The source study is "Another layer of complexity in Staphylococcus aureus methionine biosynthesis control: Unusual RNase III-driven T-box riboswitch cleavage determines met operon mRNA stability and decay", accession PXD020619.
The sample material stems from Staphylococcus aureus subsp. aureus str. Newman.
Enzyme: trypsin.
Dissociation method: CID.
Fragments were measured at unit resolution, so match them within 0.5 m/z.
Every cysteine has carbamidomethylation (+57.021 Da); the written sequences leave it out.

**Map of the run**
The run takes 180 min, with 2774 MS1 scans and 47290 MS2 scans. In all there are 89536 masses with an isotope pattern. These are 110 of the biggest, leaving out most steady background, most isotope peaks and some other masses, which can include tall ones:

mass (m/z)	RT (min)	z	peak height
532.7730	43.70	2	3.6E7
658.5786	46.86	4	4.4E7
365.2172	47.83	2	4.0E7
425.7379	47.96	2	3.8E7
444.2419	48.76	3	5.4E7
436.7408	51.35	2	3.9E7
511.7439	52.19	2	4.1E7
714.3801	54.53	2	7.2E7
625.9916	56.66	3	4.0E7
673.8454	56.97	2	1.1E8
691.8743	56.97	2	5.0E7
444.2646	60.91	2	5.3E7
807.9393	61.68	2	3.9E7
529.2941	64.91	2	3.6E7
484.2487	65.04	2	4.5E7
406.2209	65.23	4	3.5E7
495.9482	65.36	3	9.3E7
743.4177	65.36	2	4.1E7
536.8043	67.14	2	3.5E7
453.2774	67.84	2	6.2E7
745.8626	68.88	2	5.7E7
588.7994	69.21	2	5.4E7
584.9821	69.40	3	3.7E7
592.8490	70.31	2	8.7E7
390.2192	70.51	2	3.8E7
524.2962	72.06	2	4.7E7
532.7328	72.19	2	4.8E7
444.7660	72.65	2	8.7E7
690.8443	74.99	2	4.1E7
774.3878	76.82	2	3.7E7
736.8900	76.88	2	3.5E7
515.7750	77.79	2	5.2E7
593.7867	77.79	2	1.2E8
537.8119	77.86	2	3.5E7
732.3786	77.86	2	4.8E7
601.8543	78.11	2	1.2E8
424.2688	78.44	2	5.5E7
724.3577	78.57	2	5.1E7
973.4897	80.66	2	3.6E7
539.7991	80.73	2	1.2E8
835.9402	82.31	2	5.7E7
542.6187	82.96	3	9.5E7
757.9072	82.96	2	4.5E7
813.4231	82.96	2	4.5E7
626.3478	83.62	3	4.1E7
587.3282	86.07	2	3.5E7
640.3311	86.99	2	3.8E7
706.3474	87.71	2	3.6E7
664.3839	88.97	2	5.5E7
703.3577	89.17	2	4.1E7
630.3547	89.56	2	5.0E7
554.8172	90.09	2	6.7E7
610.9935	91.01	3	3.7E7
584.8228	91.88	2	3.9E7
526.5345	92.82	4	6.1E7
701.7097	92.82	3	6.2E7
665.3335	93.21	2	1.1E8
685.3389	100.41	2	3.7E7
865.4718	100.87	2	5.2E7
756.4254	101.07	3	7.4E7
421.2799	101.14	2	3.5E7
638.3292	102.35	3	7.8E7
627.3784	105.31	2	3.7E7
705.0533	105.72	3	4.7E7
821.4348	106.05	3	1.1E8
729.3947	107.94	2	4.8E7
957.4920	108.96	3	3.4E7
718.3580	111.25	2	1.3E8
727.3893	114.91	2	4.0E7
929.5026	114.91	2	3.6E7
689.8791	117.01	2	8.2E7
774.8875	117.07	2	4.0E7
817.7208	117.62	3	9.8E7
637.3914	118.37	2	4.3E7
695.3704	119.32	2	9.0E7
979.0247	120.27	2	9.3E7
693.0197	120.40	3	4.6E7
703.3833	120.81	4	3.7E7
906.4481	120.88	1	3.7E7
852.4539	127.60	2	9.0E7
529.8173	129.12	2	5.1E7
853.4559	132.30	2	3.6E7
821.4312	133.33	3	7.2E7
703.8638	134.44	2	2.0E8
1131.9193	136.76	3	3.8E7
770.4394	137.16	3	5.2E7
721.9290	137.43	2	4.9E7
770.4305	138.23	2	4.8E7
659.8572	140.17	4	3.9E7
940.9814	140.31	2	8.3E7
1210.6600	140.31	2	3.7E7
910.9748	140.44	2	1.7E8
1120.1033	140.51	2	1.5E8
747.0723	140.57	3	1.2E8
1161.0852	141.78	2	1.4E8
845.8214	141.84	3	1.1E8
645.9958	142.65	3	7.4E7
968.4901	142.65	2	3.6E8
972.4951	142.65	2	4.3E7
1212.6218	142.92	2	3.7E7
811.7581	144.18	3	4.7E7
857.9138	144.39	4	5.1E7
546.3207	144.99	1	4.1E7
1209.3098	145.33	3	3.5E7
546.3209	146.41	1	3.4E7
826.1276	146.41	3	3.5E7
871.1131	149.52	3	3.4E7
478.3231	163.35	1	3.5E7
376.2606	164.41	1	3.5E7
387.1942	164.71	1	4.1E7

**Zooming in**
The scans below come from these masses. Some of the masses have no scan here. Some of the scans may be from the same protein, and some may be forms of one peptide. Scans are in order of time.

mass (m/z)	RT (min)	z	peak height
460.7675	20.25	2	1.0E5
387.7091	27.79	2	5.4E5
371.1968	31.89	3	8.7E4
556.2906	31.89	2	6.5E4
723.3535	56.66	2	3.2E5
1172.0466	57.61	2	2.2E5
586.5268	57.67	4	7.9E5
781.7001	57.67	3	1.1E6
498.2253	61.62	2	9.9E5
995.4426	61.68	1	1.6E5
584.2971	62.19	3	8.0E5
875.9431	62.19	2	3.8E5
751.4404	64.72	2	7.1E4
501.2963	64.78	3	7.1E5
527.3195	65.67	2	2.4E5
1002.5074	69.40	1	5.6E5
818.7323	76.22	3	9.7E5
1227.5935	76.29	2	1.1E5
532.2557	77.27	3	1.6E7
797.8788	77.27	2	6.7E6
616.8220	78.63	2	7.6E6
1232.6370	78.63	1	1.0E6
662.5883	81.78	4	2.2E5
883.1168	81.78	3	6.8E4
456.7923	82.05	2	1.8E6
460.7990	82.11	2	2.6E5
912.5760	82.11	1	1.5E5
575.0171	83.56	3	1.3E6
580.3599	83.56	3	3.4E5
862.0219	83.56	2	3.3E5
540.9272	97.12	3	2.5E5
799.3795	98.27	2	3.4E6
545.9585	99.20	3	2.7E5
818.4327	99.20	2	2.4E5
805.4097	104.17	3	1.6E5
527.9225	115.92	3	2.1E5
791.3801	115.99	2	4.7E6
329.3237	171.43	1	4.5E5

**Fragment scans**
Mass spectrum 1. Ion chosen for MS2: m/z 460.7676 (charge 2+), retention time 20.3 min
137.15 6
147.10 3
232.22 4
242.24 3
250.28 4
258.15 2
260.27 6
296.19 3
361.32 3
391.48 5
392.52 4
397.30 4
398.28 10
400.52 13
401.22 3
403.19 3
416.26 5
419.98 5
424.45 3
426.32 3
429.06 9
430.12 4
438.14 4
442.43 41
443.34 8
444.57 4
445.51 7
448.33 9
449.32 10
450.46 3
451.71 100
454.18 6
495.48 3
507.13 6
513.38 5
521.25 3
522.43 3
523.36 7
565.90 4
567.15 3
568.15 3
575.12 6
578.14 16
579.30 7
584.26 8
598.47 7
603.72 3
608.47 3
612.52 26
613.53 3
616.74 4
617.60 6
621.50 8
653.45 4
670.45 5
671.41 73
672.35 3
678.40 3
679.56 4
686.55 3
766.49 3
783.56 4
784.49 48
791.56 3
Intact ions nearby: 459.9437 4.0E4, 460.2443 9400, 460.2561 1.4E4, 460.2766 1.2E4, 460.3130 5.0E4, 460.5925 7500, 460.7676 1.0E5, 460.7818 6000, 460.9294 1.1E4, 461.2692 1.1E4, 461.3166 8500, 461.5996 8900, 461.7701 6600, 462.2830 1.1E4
Peaks accounted for:
  398.28 y3
  513.38 y4
  671.41 y6
  784.49 y7
  250.28 b2
  523.36 b5
  653.45 y6-H2O
  766.49 y7-H2O
  232.22 b2-H2O
  451.71 prec-H2O++
  672.35 y6 isotope
Proposed peptides:
* K[Label:13C(6)15N(2)]LSADNVR[Label:13C(6)15N(4)] (very high, 99%)
Source protein: Transaldolase (NWMN_1672, A0A0H3K955)

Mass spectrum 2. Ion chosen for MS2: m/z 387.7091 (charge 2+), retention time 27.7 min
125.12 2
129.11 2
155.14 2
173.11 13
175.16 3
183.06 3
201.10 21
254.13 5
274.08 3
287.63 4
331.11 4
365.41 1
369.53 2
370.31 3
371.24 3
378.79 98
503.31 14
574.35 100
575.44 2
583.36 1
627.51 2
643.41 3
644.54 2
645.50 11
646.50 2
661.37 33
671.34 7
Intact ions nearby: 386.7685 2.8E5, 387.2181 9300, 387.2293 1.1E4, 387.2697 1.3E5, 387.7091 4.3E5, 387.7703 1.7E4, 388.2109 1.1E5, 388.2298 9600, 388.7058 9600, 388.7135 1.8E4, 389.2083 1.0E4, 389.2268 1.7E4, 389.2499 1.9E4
Peaks accounted for:
  175.16 y1
  274.08 y2
  503.31 y4
  574.35 y5
  287.63 y5++
  661.37 y6
  331.11 y6++
  201.10 b2
  370.31 y3-H2O
  371.24 y3-NH3
  643.41 y6-H2O
  183.06 b2-H2O
  254.13 b3-H2O
  173.11 a2
  378.79 prec-H2O++
  575.44 y5 isotope
Proposed peptides:
* LSADNVR (very high, 99%)
Source protein: Transaldolase (NWMN_1672, A0A0H3K955)

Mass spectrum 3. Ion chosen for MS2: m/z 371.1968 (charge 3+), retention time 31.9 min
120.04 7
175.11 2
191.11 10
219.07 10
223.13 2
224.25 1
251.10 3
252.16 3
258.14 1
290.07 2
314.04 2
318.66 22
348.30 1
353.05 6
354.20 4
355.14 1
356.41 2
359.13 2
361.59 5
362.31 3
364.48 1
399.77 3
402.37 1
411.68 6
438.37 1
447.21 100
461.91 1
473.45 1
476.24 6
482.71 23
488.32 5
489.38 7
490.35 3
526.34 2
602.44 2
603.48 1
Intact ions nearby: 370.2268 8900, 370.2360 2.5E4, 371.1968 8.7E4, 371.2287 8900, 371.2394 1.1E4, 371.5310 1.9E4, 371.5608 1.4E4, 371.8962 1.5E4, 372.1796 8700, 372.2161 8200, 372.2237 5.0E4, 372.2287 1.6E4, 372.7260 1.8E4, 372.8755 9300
Peaks accounted for:
  318.66 y5++
  411.68 y7++
  447.21 y8++
  482.71 y9++
  219.07 b2
  476.24 b5
  399.77 b8++
  191.11 a2
Proposed peptides:
* FAAADGR[Label:13C(6)15N(4)]VER[Label:13C(6)15N(4)] (very high, 99%)
Source protein: Large ribosomal subunit protein bL31B (rpmE2, A6QIW4)

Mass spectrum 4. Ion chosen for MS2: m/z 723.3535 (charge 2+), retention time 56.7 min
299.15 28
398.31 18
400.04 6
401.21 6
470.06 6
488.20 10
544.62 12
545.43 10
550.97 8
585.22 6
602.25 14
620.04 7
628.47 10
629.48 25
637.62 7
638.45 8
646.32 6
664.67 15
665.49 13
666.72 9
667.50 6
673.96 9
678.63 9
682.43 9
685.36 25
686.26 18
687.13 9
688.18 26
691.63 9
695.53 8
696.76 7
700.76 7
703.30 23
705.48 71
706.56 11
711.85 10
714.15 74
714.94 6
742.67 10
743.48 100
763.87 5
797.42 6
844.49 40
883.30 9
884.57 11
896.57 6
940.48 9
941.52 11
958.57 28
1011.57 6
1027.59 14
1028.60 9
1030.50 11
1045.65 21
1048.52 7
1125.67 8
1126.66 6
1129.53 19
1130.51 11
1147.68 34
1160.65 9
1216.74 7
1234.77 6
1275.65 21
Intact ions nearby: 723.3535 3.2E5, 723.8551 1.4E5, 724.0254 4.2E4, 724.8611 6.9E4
Peaks accounted for:
  299.15 y3
  398.31 y4
  646.32 y6
  743.48 y7
  844.49 y8
  958.57 y9
  1045.65 y10
  1160.65 y11
  1275.65 y12
  638.45 y12++
  673.96 y13++
  401.21 b4
  488.20 b5
  602.25 b6
  703.30 b7
  1048.52 b10
  1147.68 b11
  1234.77 b12
  628.47 y6-H2O
  941.52 y9-NH3
  1027.59 y10-H2O
  585.22 b6-NH3
  685.36 b7-H2O
  1030.50 b10-H2O
  1129.53 b11-H2O
  1216.74 b12-H2O
  629.48 y6-NH3 or y12-H2O++
  714.15 prec-H2O++
Proposed peptides:
* VADDSNTPTFVSGK[Label:13C(6)15N(2)] (very high, 99%)
Source protein: Glucose-6-phosphate 1-dehydrogenase (zwf, A0A0H3KGM7)

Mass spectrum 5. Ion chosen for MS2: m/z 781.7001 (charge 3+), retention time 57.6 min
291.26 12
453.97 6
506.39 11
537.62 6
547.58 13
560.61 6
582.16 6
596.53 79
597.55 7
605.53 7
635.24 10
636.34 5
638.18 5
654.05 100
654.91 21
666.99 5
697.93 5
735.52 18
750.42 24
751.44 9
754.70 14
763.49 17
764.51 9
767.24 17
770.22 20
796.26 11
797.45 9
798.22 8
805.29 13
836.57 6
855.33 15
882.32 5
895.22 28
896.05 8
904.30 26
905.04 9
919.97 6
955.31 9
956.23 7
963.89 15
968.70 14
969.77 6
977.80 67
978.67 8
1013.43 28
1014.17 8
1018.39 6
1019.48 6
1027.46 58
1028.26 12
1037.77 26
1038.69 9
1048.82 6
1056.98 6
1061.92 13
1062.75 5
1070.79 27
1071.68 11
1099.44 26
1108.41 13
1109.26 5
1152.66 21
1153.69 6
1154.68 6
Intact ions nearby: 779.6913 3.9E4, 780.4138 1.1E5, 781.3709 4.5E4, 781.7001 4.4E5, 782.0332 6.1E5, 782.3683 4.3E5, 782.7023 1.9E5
Peaks accounted for:
  291.26 y3
  735.52 y7
  836.57 y8
  1037.77 y10
  1152.66 y11
  855.33 y16++
  506.39 b4
  635.24 b5
  750.42 b6
  453.97 b7++
  596.53 b10++
  654.05 b11++
  754.70 b13++
  805.29 b14++
  904.30 b16++
  977.80 b17++
  1027.46 b18++
  1070.79 b19++
  1099.44 b20++
  895.22 b16-H2O++
  636.34 b5 isotope
  751.44 b6 isotope
  1038.69 y10 isotope
  1153.69 y11 isotope
Proposed peptides:
* AYRDEDRVADDSNTPTFVSGK (very high, 99%)
Source protein: Glucose-6-phosphate 1-dehydrogenase (zwf, A0A0H3KGM7)

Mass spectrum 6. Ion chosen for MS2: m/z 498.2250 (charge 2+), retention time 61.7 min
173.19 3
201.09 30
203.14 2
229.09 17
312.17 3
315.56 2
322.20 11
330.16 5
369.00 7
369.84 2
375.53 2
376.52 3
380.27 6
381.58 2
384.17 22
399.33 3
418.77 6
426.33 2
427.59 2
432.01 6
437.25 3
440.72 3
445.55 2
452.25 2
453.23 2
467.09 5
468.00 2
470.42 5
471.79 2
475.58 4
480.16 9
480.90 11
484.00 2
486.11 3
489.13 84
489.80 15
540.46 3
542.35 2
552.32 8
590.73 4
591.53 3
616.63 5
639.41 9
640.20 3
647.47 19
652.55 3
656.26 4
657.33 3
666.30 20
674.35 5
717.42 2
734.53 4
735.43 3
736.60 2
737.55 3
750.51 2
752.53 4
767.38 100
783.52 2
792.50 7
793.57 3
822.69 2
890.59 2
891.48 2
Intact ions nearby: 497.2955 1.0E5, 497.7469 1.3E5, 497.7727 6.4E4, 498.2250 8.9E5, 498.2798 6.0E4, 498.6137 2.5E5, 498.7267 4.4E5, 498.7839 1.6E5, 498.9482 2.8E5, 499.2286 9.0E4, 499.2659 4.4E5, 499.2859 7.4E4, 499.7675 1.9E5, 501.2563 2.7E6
Peaks accounted for:
  322.20 y2
  437.25 y3
  552.32 y4
  666.30 y5
  767.38 y6
  384.17 y6++
  440.72 y7++
  229.09 b2
  330.16 b3
  674.35 b6
  312.17 b3-H2O
  656.26 b6-H2O
  201.09 a2
  489.13 prec-H2O++
Proposed peptides:
* DITNDDFR (very high, 99%)
Source protein: Glucose-6-phosphate 1-dehydrogenase (zwf, A0A0H3KGM7)

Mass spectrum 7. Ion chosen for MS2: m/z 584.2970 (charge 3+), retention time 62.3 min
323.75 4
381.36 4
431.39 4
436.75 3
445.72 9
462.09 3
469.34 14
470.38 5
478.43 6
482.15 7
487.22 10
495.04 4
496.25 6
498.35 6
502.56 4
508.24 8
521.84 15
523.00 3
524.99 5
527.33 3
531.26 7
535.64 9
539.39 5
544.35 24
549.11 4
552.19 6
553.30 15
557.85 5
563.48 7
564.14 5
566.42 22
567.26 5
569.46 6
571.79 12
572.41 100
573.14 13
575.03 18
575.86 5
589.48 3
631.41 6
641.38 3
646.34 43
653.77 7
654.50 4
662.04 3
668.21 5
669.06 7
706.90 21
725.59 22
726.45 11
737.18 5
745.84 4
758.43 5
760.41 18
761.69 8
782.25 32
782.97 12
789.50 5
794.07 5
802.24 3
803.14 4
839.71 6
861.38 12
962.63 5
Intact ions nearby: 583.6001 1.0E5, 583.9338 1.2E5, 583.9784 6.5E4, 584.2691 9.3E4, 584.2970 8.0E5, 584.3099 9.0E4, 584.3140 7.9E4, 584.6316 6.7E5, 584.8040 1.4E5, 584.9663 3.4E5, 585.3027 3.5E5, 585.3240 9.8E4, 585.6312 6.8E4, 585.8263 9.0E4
Peaks accounted for:
  646.34 y6
  760.41 y7
  861.38 y8
  431.39 y8++
  962.63 y9
  641.38 y12++
  789.50 b7
  445.72 b8++
  496.25 b9++
  553.30 b10++
  531.26 y5-H2O
  487.22 b9-H2O++
  544.35 b10-H2O++
Proposed peptides:
* NKQVDGFTTNPSLMAK (very high, 99%)
Source protein: Transaldolase (NWMN_1672, A0A0H3K955)

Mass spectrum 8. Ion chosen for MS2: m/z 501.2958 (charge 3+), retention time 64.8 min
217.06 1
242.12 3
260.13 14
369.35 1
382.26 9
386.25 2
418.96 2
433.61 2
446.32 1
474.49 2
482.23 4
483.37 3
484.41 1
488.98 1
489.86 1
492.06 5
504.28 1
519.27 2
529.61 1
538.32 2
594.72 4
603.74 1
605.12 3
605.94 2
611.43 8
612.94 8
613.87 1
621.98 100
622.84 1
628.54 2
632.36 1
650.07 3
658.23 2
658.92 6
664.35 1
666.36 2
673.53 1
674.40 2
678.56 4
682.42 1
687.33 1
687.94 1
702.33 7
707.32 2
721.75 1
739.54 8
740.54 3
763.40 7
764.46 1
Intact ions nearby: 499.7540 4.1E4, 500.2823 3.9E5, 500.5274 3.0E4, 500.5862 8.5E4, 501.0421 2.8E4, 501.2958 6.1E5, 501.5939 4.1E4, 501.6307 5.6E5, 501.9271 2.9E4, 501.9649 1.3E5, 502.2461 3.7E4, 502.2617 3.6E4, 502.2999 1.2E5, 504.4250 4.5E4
Peaks accounted for:
  260.13 y2
  666.36 y6
  763.40 y7
  382.26 y7++
  482.23 b4
  611.43 b5
  739.54 b6
  418.96 b7++
  621.98 b11++
  678.56 b12++
  612.94 b11-H2O++
  740.54 b6 isotope
  764.46 y7 isotope
Proposed peptides:
* RLVIEKPFGSDLK (very high, 99%)
Source protein: Glucose-6-phosphate 1-dehydrogenase (zwf, A0A0H3KGM7)

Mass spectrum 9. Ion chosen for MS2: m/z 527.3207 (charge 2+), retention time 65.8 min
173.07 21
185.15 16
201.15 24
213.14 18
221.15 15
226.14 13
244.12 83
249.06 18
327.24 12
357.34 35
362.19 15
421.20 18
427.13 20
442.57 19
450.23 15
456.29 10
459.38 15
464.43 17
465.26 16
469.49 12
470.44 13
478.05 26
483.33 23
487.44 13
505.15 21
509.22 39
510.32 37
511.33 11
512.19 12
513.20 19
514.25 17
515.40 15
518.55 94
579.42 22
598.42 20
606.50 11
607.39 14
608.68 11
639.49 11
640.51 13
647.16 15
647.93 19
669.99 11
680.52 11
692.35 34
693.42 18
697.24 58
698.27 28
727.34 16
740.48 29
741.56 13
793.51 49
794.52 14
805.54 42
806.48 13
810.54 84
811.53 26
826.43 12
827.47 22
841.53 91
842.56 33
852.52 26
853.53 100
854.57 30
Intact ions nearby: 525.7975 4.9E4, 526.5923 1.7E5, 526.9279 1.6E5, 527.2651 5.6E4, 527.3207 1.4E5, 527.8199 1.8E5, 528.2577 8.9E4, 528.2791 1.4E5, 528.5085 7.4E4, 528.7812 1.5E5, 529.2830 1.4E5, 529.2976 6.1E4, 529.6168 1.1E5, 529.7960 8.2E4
Peaks accounted for:
  244.12 y2
  357.34 y3
  470.44 y4
  598.42 y5
  727.34 y6
  841.53 y7
  478.05 y8++
  213.14 b2
  327.24 b3
  456.29 b4
  810.54 b7
  793.51 b7-NH3
  185.15 a2
  518.55 prec-H2O++
  794.52 b7-NH3 isotope
  811.53 b7 isotope
  842.56 y7 isotope
Proposed peptides:
* VLNEQLIPK (very high, 99%)
Source protein: Acriflavin resistance protein (NWMN_2162, A0A0H3K9Y3)

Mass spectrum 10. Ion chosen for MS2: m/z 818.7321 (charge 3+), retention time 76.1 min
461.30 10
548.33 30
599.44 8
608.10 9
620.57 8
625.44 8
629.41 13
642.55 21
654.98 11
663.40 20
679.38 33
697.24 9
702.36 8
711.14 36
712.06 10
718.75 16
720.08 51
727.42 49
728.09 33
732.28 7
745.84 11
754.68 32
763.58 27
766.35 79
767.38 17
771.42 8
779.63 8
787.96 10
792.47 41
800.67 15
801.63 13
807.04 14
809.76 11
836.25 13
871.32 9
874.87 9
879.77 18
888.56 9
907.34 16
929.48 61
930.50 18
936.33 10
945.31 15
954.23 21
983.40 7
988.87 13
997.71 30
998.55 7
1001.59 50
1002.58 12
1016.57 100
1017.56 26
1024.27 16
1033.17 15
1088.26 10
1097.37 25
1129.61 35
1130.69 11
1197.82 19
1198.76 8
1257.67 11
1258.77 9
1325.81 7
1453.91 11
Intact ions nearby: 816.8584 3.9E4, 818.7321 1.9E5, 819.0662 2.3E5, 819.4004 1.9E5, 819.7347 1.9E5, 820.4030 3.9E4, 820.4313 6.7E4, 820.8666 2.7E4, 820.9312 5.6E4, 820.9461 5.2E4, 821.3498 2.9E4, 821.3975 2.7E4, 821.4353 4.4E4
Peaks accounted for:
  461.30 y4
  548.33 y5
  679.38 y6
  766.35 y7
  929.48 y8
  1016.57 y9
  1129.61 y10
  1257.67 y11
  629.41 y11++
  1453.91 y13
  727.42 y13++
  907.34 y16++
  642.55 b6
  771.42 b7
  1001.59 b9
  1197.82 b11
  599.44 b11++
  1325.81 b12
  663.40 b12++
  720.08 b13++
  763.58 b14++
  888.56 b16++
  954.23 b17++
  997.71 b18++
  1033.17 b19++
  1097.37 b20++
  620.57 y11-H2O++
  625.44 b6-NH3
  711.14 b13-H2O++
  754.68 b14-H2O++
  836.25 b15-H2O++
  879.77 b16-H2O++
  1024.27 b19-H2O++
  1088.26 b20-H2O++
  767.38 y7 isotope
  930.50 y8 isotope
  1002.58 b9 isotope
  1017.56 y9 isotope
  1130.69 y10 isotope
  1198.76 b11 isotope
  1258.77 y11 isotope
Proposed peptides:
* KNTQGIETEPVQLSYSMSAQDK (very high, 99%)
Source protein: Glucose-6-phosphate 1-dehydrogenase (zwf, A0A0H3KGM7)

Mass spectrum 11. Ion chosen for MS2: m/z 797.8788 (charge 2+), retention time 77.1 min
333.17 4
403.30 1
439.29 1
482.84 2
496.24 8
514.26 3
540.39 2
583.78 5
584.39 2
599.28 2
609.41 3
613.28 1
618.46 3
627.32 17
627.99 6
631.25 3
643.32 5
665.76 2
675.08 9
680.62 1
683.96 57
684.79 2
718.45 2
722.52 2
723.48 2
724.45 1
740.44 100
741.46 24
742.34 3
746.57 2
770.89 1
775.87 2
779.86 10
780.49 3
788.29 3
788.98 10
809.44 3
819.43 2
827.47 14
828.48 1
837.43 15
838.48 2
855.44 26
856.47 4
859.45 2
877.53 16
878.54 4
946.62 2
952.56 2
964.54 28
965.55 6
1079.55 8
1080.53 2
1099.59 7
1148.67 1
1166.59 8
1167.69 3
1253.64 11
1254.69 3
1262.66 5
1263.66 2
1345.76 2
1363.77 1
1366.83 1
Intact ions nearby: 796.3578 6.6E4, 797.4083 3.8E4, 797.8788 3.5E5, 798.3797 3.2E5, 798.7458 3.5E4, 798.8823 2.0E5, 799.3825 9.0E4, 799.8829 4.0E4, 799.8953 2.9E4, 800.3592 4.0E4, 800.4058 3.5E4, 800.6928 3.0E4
Peaks accounted for:
  333.17 y3
  496.24 y4
  643.32 y5
  740.44 y6
  877.53 y7
  964.54 y8
  482.84 y8++
  1079.55 y9
  1166.59 y10
  583.78 y10++
  1253.64 y11
  627.32 y11++
  683.96 y12++
  631.25 b6
  718.45 b7
  855.44 b8
  1099.59 b10
  1262.66 b11
  946.62 y8-H2O
  618.46 y11-H2O++
  675.08 y12-H2O++
  837.43 b8-H2O
  827.47 a8
  788.98 prec-H2O++
  741.46 y6 isotope
  838.48 b8-H2O isotope
  856.47 b8 isotope
  878.54 y7 isotope
  965.55 y8 isotope
  1080.53 y9 isotope
  1167.69 y10 isotope
  1254.69 y11 isotope
  1263.66 b11 isotope
Proposed peptides:
* LDISSDSHPFYTGR (very high, 99%)
Source protein: Large ribosomal subunit protein bL31B (rpmE2, A6QIW4)

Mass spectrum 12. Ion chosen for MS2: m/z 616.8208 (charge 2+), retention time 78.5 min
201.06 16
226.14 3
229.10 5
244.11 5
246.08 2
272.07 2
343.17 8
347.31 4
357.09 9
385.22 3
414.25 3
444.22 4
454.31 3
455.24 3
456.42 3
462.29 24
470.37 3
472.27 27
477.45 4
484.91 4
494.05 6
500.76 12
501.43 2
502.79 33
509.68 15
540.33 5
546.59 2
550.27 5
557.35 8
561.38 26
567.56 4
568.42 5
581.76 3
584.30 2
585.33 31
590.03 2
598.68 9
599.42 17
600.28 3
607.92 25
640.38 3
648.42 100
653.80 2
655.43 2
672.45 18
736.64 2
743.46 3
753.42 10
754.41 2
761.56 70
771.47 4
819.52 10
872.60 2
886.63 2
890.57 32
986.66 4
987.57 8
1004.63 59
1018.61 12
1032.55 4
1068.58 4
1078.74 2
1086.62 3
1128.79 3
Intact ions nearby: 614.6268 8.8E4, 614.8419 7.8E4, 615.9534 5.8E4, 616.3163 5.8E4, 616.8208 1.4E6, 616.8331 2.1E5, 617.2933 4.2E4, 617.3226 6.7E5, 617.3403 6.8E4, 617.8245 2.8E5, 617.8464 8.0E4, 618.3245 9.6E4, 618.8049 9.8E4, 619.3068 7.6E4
Peaks accounted for:
  347.31 y3
  462.29 y4
  561.38 y5
  648.42 y6
  761.56 y7
  890.57 y8
  1004.63 y9
  502.79 y9++
  229.10 b2
  343.17 b3
  472.27 b4
  585.33 b5
  672.45 b6
  771.47 b7
  886.63 b8
  987.57 b9
  1086.62 b10
  872.60 y8-H2O
  986.66 y9-H2O
  454.31 b4-H2O
  455.24 b4-NH3
  568.42 b5-NH3
  655.43 b6-NH3
  753.42 b7-H2O
  1068.58 b10-H2O
  201.06 a2
  557.35 a5
  607.92 prec-H2O++
Proposed peptides:
* DINELSVDTVK (very high, 99%)
Source protein: Transaldolase (NWMN_1672, A0A0H3K955)

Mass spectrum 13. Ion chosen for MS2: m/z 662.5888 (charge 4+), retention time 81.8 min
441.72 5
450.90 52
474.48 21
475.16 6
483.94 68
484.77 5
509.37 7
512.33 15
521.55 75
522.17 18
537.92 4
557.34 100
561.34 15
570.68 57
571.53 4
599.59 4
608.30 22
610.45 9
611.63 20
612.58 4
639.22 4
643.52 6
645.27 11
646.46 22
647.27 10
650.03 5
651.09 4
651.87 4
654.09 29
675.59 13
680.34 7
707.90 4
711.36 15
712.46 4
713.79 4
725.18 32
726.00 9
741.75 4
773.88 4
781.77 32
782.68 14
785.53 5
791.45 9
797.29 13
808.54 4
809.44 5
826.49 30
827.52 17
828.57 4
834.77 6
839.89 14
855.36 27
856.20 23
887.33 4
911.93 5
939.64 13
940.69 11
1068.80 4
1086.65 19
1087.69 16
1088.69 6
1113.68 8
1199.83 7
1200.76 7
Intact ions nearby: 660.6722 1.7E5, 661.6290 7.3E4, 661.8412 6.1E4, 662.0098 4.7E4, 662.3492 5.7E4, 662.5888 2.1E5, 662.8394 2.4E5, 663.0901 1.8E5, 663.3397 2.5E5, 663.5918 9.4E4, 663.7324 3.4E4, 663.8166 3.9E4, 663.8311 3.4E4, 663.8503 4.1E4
Peaks accounted for:
  509.37 y4
  610.45 y5
  711.36 y6
  826.49 y7
  939.64 y8
  1086.65 y9
  1199.83 y10
  650.03 y11++
  522.17 y13+++
  839.89 y21+++
  611.63 b10++
  675.59 b11++
  450.90 b11+++
  725.18 b12++
  483.94 b12+++
  781.77 b13++
  521.55 b13+++
  570.68 b14+++
  608.30 b15+++
  808.54 y7-H2O
  809.44 y7-NH3
  855.36 b14++ or y14-H2O++
  712.46 y6 isotope
  827.52 y7 isotope
  1087.69 y9 isotope
Proposed peptides:
* MKQGIHPEYHQVIFLDTTTNFK (very high, 99%)
Source protein: Large ribosomal subunit protein bL31B (rpmE2, A6QIW4)

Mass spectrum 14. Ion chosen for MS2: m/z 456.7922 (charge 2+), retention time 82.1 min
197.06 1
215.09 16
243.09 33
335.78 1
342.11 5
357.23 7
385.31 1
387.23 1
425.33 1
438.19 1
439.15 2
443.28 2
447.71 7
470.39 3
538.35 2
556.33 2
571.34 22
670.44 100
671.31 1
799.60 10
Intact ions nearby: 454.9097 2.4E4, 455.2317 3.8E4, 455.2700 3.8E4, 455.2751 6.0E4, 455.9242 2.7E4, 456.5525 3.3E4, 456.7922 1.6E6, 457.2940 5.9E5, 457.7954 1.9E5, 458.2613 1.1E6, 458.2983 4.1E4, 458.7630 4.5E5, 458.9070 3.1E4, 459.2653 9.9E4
Peaks accounted for:
  357.23 y3
  470.39 y4
  571.34 y5
  670.44 y6
  799.60 y7
  243.09 b2
  342.11 b3
  443.28 b4
  556.33 b5
  538.35 b5-H2O
  215.09 a2
  447.71 prec-H2O++
  671.31 y6 isotope
Proposed peptides:
* IEVTIPLK (very high, 99%)
Source protein: Ribosome hibernation promotion factor (hpf, Q99VM3)

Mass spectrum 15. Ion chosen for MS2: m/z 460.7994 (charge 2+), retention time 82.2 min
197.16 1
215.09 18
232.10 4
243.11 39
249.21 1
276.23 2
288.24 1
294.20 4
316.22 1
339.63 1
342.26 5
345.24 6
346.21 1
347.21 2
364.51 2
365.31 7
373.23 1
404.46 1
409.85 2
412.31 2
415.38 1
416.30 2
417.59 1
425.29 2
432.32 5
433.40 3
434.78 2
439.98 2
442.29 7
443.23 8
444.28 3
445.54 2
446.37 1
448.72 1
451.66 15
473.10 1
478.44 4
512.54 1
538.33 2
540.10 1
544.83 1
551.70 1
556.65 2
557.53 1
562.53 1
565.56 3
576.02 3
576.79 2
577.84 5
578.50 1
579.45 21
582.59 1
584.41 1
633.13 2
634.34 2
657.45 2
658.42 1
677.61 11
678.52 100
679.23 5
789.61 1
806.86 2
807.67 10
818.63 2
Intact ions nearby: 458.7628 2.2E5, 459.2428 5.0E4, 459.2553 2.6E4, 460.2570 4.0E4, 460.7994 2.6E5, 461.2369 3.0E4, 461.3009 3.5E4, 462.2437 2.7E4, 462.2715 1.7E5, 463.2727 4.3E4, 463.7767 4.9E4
Compared with scan 14, this peptide measures about 8.01 Da heavier. The peaks in common include scan 14's b2, b3 and b4. Moved by the same mass: that scan's y3 to 365.31, y4 to 478.44, y5 to 579.45, y6 to 678.52, y7 to 807.67.
Peaks accounted for:
  365.31 y3
  478.44 y4
  579.45 y5
  678.52 y6
  807.67 y7
  243.11 b2
  342.26 b3
  443.23 b4
  425.29 b4-H2O
  538.33 b5-H2O
  215.09 a2
  451.66 prec-H2O++
  444.28 b4 isotope
Proposed peptides:
* IEVTIPLK[Label:13C(6)15N(2)] (very high, 99%)
Source protein: Ribosome hibernation promotion factor (hpf, Q99VM3)

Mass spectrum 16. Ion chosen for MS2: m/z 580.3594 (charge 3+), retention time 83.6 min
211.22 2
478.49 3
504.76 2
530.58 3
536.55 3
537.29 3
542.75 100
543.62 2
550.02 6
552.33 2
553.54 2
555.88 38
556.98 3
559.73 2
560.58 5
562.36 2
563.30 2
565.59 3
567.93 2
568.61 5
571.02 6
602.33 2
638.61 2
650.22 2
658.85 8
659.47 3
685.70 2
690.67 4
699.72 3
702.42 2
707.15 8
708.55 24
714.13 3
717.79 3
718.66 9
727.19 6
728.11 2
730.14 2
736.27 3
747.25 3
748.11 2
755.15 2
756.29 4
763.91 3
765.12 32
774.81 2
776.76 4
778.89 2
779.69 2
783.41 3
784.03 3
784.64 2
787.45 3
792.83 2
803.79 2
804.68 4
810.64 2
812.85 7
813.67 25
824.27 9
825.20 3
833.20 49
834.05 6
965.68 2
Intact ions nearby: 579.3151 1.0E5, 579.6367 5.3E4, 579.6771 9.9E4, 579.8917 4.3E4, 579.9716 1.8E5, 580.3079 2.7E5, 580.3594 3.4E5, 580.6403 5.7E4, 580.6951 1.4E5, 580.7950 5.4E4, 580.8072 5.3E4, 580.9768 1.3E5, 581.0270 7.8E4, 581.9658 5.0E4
Peaks accounted for:
  478.49 y4
  965.68 y9
  658.85 y12++
  708.55 y13++
  765.12 y14++
  813.67 y15++
  542.75 y15+++
  211.22 b2
  537.29 b5
Proposed peptides:
* IPIVNTK[Label:13C(6)15N(2)]GESTIPLIK[Label:13C(6)15N(2)] (very high, 99%)
Source protein: Transaldolase (NWMN_1672, A0A0H3K955)

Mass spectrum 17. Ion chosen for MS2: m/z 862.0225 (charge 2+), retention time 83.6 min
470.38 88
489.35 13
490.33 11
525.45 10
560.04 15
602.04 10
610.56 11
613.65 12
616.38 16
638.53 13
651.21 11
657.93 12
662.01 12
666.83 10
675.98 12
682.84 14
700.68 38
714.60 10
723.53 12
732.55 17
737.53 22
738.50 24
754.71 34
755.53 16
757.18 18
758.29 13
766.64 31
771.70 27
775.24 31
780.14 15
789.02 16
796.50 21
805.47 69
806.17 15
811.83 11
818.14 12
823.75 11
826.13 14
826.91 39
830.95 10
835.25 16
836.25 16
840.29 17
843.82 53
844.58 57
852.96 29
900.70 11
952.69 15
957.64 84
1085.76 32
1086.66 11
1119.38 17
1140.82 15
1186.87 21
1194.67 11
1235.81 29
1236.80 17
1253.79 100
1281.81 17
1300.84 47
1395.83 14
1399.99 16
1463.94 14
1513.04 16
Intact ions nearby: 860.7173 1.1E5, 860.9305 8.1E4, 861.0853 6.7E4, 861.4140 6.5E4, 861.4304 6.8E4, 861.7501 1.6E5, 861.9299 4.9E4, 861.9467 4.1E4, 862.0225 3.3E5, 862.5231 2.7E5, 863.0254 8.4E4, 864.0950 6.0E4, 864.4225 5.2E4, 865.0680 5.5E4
Compared with scan 16, this peptide measures about 16.03 Da lighter. Moved by the same mass, divided by the ion's charge: scan 16's y12++ to 651.21, y13++ to 700.68, y14++ to 757.18, y15++ to 805.47.
Peaks accounted for:
  470.38 y4
  771.70 y7
  900.70 y8
  957.64 y9
  1085.76 y10
  1186.87 y11
  1300.84 y12
  651.21 y12++
  1399.99 y13
  700.68 y13++
  1513.04 y14
  757.18 y14++
  805.47 y15++
  638.53 b6
  766.64 b7
  952.69 b9
  1140.82 b11
  1253.79 b12
  1463.94 b14
  1235.81 b12-H2O
  610.56 a6
  738.50 a7
  1086.66 y10 isotope
Proposed peptides:
* IPIVNTKGESTIPLIK (very high, 99%)
Source protein: Transaldolase (NWMN_1672, A0A0H3K955)

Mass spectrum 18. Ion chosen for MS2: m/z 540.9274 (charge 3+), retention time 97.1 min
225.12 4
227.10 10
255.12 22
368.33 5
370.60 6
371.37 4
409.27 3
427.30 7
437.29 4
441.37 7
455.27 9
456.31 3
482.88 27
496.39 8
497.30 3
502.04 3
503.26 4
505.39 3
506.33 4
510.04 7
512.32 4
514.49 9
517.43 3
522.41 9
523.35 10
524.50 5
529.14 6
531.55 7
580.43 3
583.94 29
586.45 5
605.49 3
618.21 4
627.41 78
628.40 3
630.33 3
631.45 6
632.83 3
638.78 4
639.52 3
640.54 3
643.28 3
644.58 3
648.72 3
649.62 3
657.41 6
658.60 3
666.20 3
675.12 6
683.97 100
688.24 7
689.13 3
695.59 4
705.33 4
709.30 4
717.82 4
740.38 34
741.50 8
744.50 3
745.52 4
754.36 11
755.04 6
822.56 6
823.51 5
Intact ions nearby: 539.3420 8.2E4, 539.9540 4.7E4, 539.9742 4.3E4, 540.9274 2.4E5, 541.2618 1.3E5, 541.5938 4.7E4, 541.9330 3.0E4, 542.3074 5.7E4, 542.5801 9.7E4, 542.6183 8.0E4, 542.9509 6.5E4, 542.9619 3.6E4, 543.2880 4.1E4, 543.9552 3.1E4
Against scan 11, this peptide measures about 26.02 Da heavier. The peaks in common include that scan's y5, y6, y8++, y10++, y11++ and y12++. Moved by the same mass: that scan's b6 to 657.41.
Peaks accounted for:
  643.28 y5
  740.38 y6
  482.88 y8++
  583.94 y10++
  627.41 y11++
  683.97 y12++
  255.12 b2
  368.33 b3
  455.27 b4
  657.41 b6
  437.29 b4-H2O
  227.10 a2
  456.31 b4 isotope
  658.60 b6 isotope
Proposed peptides:
* [Delta:H(2)C(2)]-LDISSDSHPFYTGR (high, 85%)
Source protein: Large ribosomal subunit protein bL31B (rpmE2, A6QIW4)

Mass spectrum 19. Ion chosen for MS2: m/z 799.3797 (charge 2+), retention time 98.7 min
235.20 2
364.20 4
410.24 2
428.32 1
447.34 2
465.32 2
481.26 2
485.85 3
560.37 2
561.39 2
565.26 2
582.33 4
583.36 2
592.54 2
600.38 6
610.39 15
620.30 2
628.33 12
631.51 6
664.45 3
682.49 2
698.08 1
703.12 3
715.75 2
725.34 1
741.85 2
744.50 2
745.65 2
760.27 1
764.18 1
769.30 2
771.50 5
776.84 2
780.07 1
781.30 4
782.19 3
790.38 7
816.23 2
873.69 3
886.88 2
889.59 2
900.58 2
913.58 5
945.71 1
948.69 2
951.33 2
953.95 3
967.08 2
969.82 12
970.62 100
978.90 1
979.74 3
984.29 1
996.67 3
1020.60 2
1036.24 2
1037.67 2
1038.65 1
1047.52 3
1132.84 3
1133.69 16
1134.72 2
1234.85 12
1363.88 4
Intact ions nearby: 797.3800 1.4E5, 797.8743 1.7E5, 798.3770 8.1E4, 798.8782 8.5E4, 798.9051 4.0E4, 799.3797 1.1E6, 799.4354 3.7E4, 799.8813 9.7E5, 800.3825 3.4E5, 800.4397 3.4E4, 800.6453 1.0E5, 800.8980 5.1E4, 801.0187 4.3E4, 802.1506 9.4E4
Peaks accounted for:
  771.50 y6
  1047.52 y8
  1020.60 b9-NH3
  790.38 prec-H2O++
Proposed peptides:
* FANAM[Oxidation]FEPLWNNK (high, 90%)
Source protein: Glucose-6-phosphate 1-dehydrogenase (zwf, A0A0H3KGM7)

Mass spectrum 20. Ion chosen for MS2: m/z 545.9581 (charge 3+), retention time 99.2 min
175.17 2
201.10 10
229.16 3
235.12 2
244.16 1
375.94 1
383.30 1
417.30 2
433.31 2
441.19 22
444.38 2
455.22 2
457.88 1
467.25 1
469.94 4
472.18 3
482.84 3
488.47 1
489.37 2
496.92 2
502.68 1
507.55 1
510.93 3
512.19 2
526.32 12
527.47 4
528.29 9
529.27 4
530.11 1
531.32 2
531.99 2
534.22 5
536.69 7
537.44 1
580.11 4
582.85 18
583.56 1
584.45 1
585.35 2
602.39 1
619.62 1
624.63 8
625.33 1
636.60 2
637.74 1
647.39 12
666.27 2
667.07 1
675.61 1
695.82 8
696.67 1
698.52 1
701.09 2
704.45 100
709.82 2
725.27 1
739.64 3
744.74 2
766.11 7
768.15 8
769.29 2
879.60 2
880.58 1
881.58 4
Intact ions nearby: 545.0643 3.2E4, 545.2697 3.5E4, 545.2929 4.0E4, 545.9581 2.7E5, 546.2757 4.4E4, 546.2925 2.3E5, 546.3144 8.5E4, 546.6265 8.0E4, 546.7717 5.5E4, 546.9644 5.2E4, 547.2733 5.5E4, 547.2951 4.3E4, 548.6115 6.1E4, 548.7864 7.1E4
Against scan 12, this peptide measures about 403.23 Da heavier. The peaks in common include that scan's b2, b4 and b5. Shifted by that mass, divided by the ion's charge: that scan's y9++ to 704.45 (y13++ here).
Peaks accounted for:
  482.84 y9++
  526.32 y10++
  582.85 y11++
  647.39 y12++
  704.45 y13++
  229.16 b2
  472.18 b4
  585.35 b5
  709.82 b13++
  201.10 a2 or y2-NH3
Proposed peptides:
* DINELSVDTVKGFAK (very high, 99%)
Source protein: Transaldolase (NWMN_1672, A0A0H3K955)

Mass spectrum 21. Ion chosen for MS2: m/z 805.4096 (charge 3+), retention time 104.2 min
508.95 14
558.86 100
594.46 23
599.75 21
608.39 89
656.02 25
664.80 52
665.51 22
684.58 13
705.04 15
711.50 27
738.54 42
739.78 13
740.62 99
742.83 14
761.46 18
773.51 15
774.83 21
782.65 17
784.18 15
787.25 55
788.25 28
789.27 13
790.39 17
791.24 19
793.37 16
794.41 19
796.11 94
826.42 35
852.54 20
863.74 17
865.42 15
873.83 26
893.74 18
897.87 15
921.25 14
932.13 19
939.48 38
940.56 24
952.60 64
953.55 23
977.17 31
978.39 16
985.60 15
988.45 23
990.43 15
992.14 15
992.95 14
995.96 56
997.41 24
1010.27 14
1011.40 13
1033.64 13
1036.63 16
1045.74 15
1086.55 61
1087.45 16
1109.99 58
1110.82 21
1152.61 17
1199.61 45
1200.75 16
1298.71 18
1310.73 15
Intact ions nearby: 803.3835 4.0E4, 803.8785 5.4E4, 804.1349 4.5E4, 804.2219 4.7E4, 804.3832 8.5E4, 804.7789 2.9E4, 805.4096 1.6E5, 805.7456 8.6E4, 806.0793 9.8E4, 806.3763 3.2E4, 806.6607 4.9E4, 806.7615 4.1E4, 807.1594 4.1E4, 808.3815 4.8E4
Relative to scan 13, the neutral mass is about 233.12 Da lighter. Recurring here: scan 13's y6, y7, y8, y9 and y10. Moved by the same mass, divided by the ion's charge: scan 13's b11++ to 558.86 (b9++ here), b12++ to 608.39 (b10++ here), b13++ to 664.80 (b11++ here).
Peaks accounted for:
  711.50 y6
  826.42 y7
  939.48 y8
  1086.55 y9
  1199.61 y10
  1298.71 y11
  782.65 y13++
  977.17 y16++
  1045.74 y17++
  988.45 b8
  558.86 b9++
  608.39 b10++
  664.80 b11++
  738.54 b12++
  852.54 b14++
  656.02 b11-H2O++
  940.56 y8 isotope
  1087.45 y9 isotope
  1200.75 y10 isotope
Proposed peptides:
* [Delta:H(2)C(2)]-QGIHPEYHQVIFLDTTTNFK (low, 60%)
Source protein: Large ribosomal subunit protein bL31B (rpmE2, A6QIW4), if the peptide is right

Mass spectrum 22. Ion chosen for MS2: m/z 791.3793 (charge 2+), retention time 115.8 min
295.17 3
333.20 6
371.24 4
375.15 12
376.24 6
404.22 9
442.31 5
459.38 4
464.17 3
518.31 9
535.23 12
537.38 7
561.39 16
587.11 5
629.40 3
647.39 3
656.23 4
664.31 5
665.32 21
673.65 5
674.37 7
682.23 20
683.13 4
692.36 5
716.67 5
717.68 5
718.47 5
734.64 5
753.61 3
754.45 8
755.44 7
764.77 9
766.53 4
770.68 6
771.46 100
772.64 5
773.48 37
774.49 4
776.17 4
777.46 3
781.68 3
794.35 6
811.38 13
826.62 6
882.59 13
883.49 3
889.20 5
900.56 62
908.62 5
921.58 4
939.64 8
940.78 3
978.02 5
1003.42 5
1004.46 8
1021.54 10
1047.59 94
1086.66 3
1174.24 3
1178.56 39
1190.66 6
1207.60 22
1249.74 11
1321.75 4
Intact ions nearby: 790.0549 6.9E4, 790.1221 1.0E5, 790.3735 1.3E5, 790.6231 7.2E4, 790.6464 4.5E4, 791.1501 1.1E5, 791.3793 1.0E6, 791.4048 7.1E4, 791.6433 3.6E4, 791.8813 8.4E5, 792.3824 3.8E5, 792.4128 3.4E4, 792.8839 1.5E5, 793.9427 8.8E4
Peaks accounted for:
  375.15 y3
  561.39 y4
  674.37 y5
  771.46 y6
  900.56 y7
  1047.59 y8
  1178.56 y9
  1249.74 y10
  333.20 b3
  404.22 b4
  535.23 b5
  811.38 b7
  1021.54 b9
  1207.60 b10
  1321.75 b11
  754.45 y6-NH3
  518.31 b5-NH3
  664.31 b6-H2O
  665.32 b6-NH3
  794.35 b7-NH3
  1003.42 b9-H2O
  1004.46 b9-NH3
  1190.66 b10-NH3
  682.23 b6 or y11++
  772.64 y6 isotope
Proposed peptides:
* FANAMFEPLWNNK (very high, 99%)
Source protein: Glucose-6-phosphate 1-dehydrogenase (zwf, A0A0H3KGM7)

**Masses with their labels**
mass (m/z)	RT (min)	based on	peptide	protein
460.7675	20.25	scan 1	K[Label:13C(6)15N(2)]LSADNVR[Label:13C(6)15N(4)]	Transaldolase (A0A0H3K955)
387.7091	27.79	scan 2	LSADNVR	Transaldolase (A0A0H3K955)
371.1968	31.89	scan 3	FAAADGR[Label:13C(6)15N(4)]VER[Label:13C(6)15N(4)]	rpmE2
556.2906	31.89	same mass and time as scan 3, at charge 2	FAAADGR[Label:13C(6)15N(4)]VER[Label:13C(6)15N(4)]	rpmE2
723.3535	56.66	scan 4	VADDSNTPTFVSGK[Label:13C(6)15N(2)]	zwf
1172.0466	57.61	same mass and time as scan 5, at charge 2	AYRDEDRVADDSNTPTFVSGK	zwf
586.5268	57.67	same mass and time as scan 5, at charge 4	AYRDEDRVADDSNTPTFVSGK	zwf
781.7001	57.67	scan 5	AYRDEDRVADDSNTPTFVSGK	zwf
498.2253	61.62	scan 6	DITNDDFR	zwf
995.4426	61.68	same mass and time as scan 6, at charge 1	DITNDDFR	zwf
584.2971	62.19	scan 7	NKQVDGFTTNPSLMAK	Transaldolase (A0A0H3K955)
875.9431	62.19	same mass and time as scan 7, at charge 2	NKQVDGFTTNPSLMAK	Transaldolase (A0A0H3K955)
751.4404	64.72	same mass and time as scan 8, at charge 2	RLVIEKPFGSDLK	zwf
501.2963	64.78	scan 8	RLVIEKPFGSDLK	zwf
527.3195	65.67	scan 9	VLNEQLIPK	Acriflavin resistance protein (A0A0H3K9Y3)
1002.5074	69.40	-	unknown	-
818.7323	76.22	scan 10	KNTQGIETEPVQLSYSMSAQDK	zwf
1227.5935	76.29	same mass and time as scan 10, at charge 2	KNTQGIETEPVQLSYSMSAQDK	zwf
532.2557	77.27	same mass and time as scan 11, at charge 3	LDISSDSHPFYTGR	rpmE2
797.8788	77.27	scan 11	LDISSDSHPFYTGR	rpmE2
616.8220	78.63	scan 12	DINELSVDTVK	Transaldolase (A0A0H3K955)
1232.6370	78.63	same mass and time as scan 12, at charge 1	DINELSVDTVK	Transaldolase (A0A0H3K955)
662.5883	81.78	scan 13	MKQGIHPEYHQVIFLDTTTNFK	rpmE2
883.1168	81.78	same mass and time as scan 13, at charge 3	MKQGIHPEYHQVIFLDTTTNFK	rpmE2
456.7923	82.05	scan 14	IEVTIPLK	hpf
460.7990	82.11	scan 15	IEVTIPLK[Label:13C(6)15N(2)]	hpf
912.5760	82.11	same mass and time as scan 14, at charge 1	IEVTIPLK	hpf
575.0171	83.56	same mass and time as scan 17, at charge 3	IPIVNTKGESTIPLIK	Transaldolase (A0A0H3K955)
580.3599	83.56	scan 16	IPIVNTK[Label:13C(6)15N(2)]GESTIPLIK[Label:13C(6)15N(2)]	Transaldolase (A0A0H3K955)
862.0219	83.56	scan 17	IPIVNTKGESTIPLIK	Transaldolase (A0A0H3K955)
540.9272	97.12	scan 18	[Delta:H(2)C(2)]-LDISSDSHPFYTGR	rpmE2
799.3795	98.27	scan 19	FANAM[Oxidation]FEPLWNNK	zwf
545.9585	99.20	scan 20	DINELSVDTVKGFAK	Transaldolase (A0A0H3K955)
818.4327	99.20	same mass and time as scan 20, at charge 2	DINELSVDTVKGFAK	Transaldolase (A0A0H3K955)
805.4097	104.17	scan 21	[Delta:H(2)C(2)]-QGIHPEYHQVIFLDTTTNFK (uncertain)	rpmE2, if the peptide is right
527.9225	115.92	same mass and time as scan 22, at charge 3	FANAMFEPLWNNK	zwf
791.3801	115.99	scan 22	FANAMFEPLWNNK	zwf
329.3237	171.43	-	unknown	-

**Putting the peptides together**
- Scans 1, 2, 7, 12, 16, 17 and 20: 6 peptides of Transaldolase (NWMN_1672, A0A0H3K955). These scans cover residues 24-39, 91-114 and 213-227 of its 237 residues.
- Scans 3, 11, 13 and 18: 3 peptides of Large ribosomal subunit protein bL31B (rpmE2, A6QIW4). These scans cover residues 1-22, 48-61 and 64-73 of its 84 residues. Scan 21 may belong here too.
- Scans 4, 5, 6, 8, 10, 19 and 22: 6 peptides of Glucose-6-phosphate 1-dehydrogenase (zwf, A0A0H3KGM7). These scans cover residues 52-59, 147-159, 197-209, 305-325 and 395-416 of its 494 residues.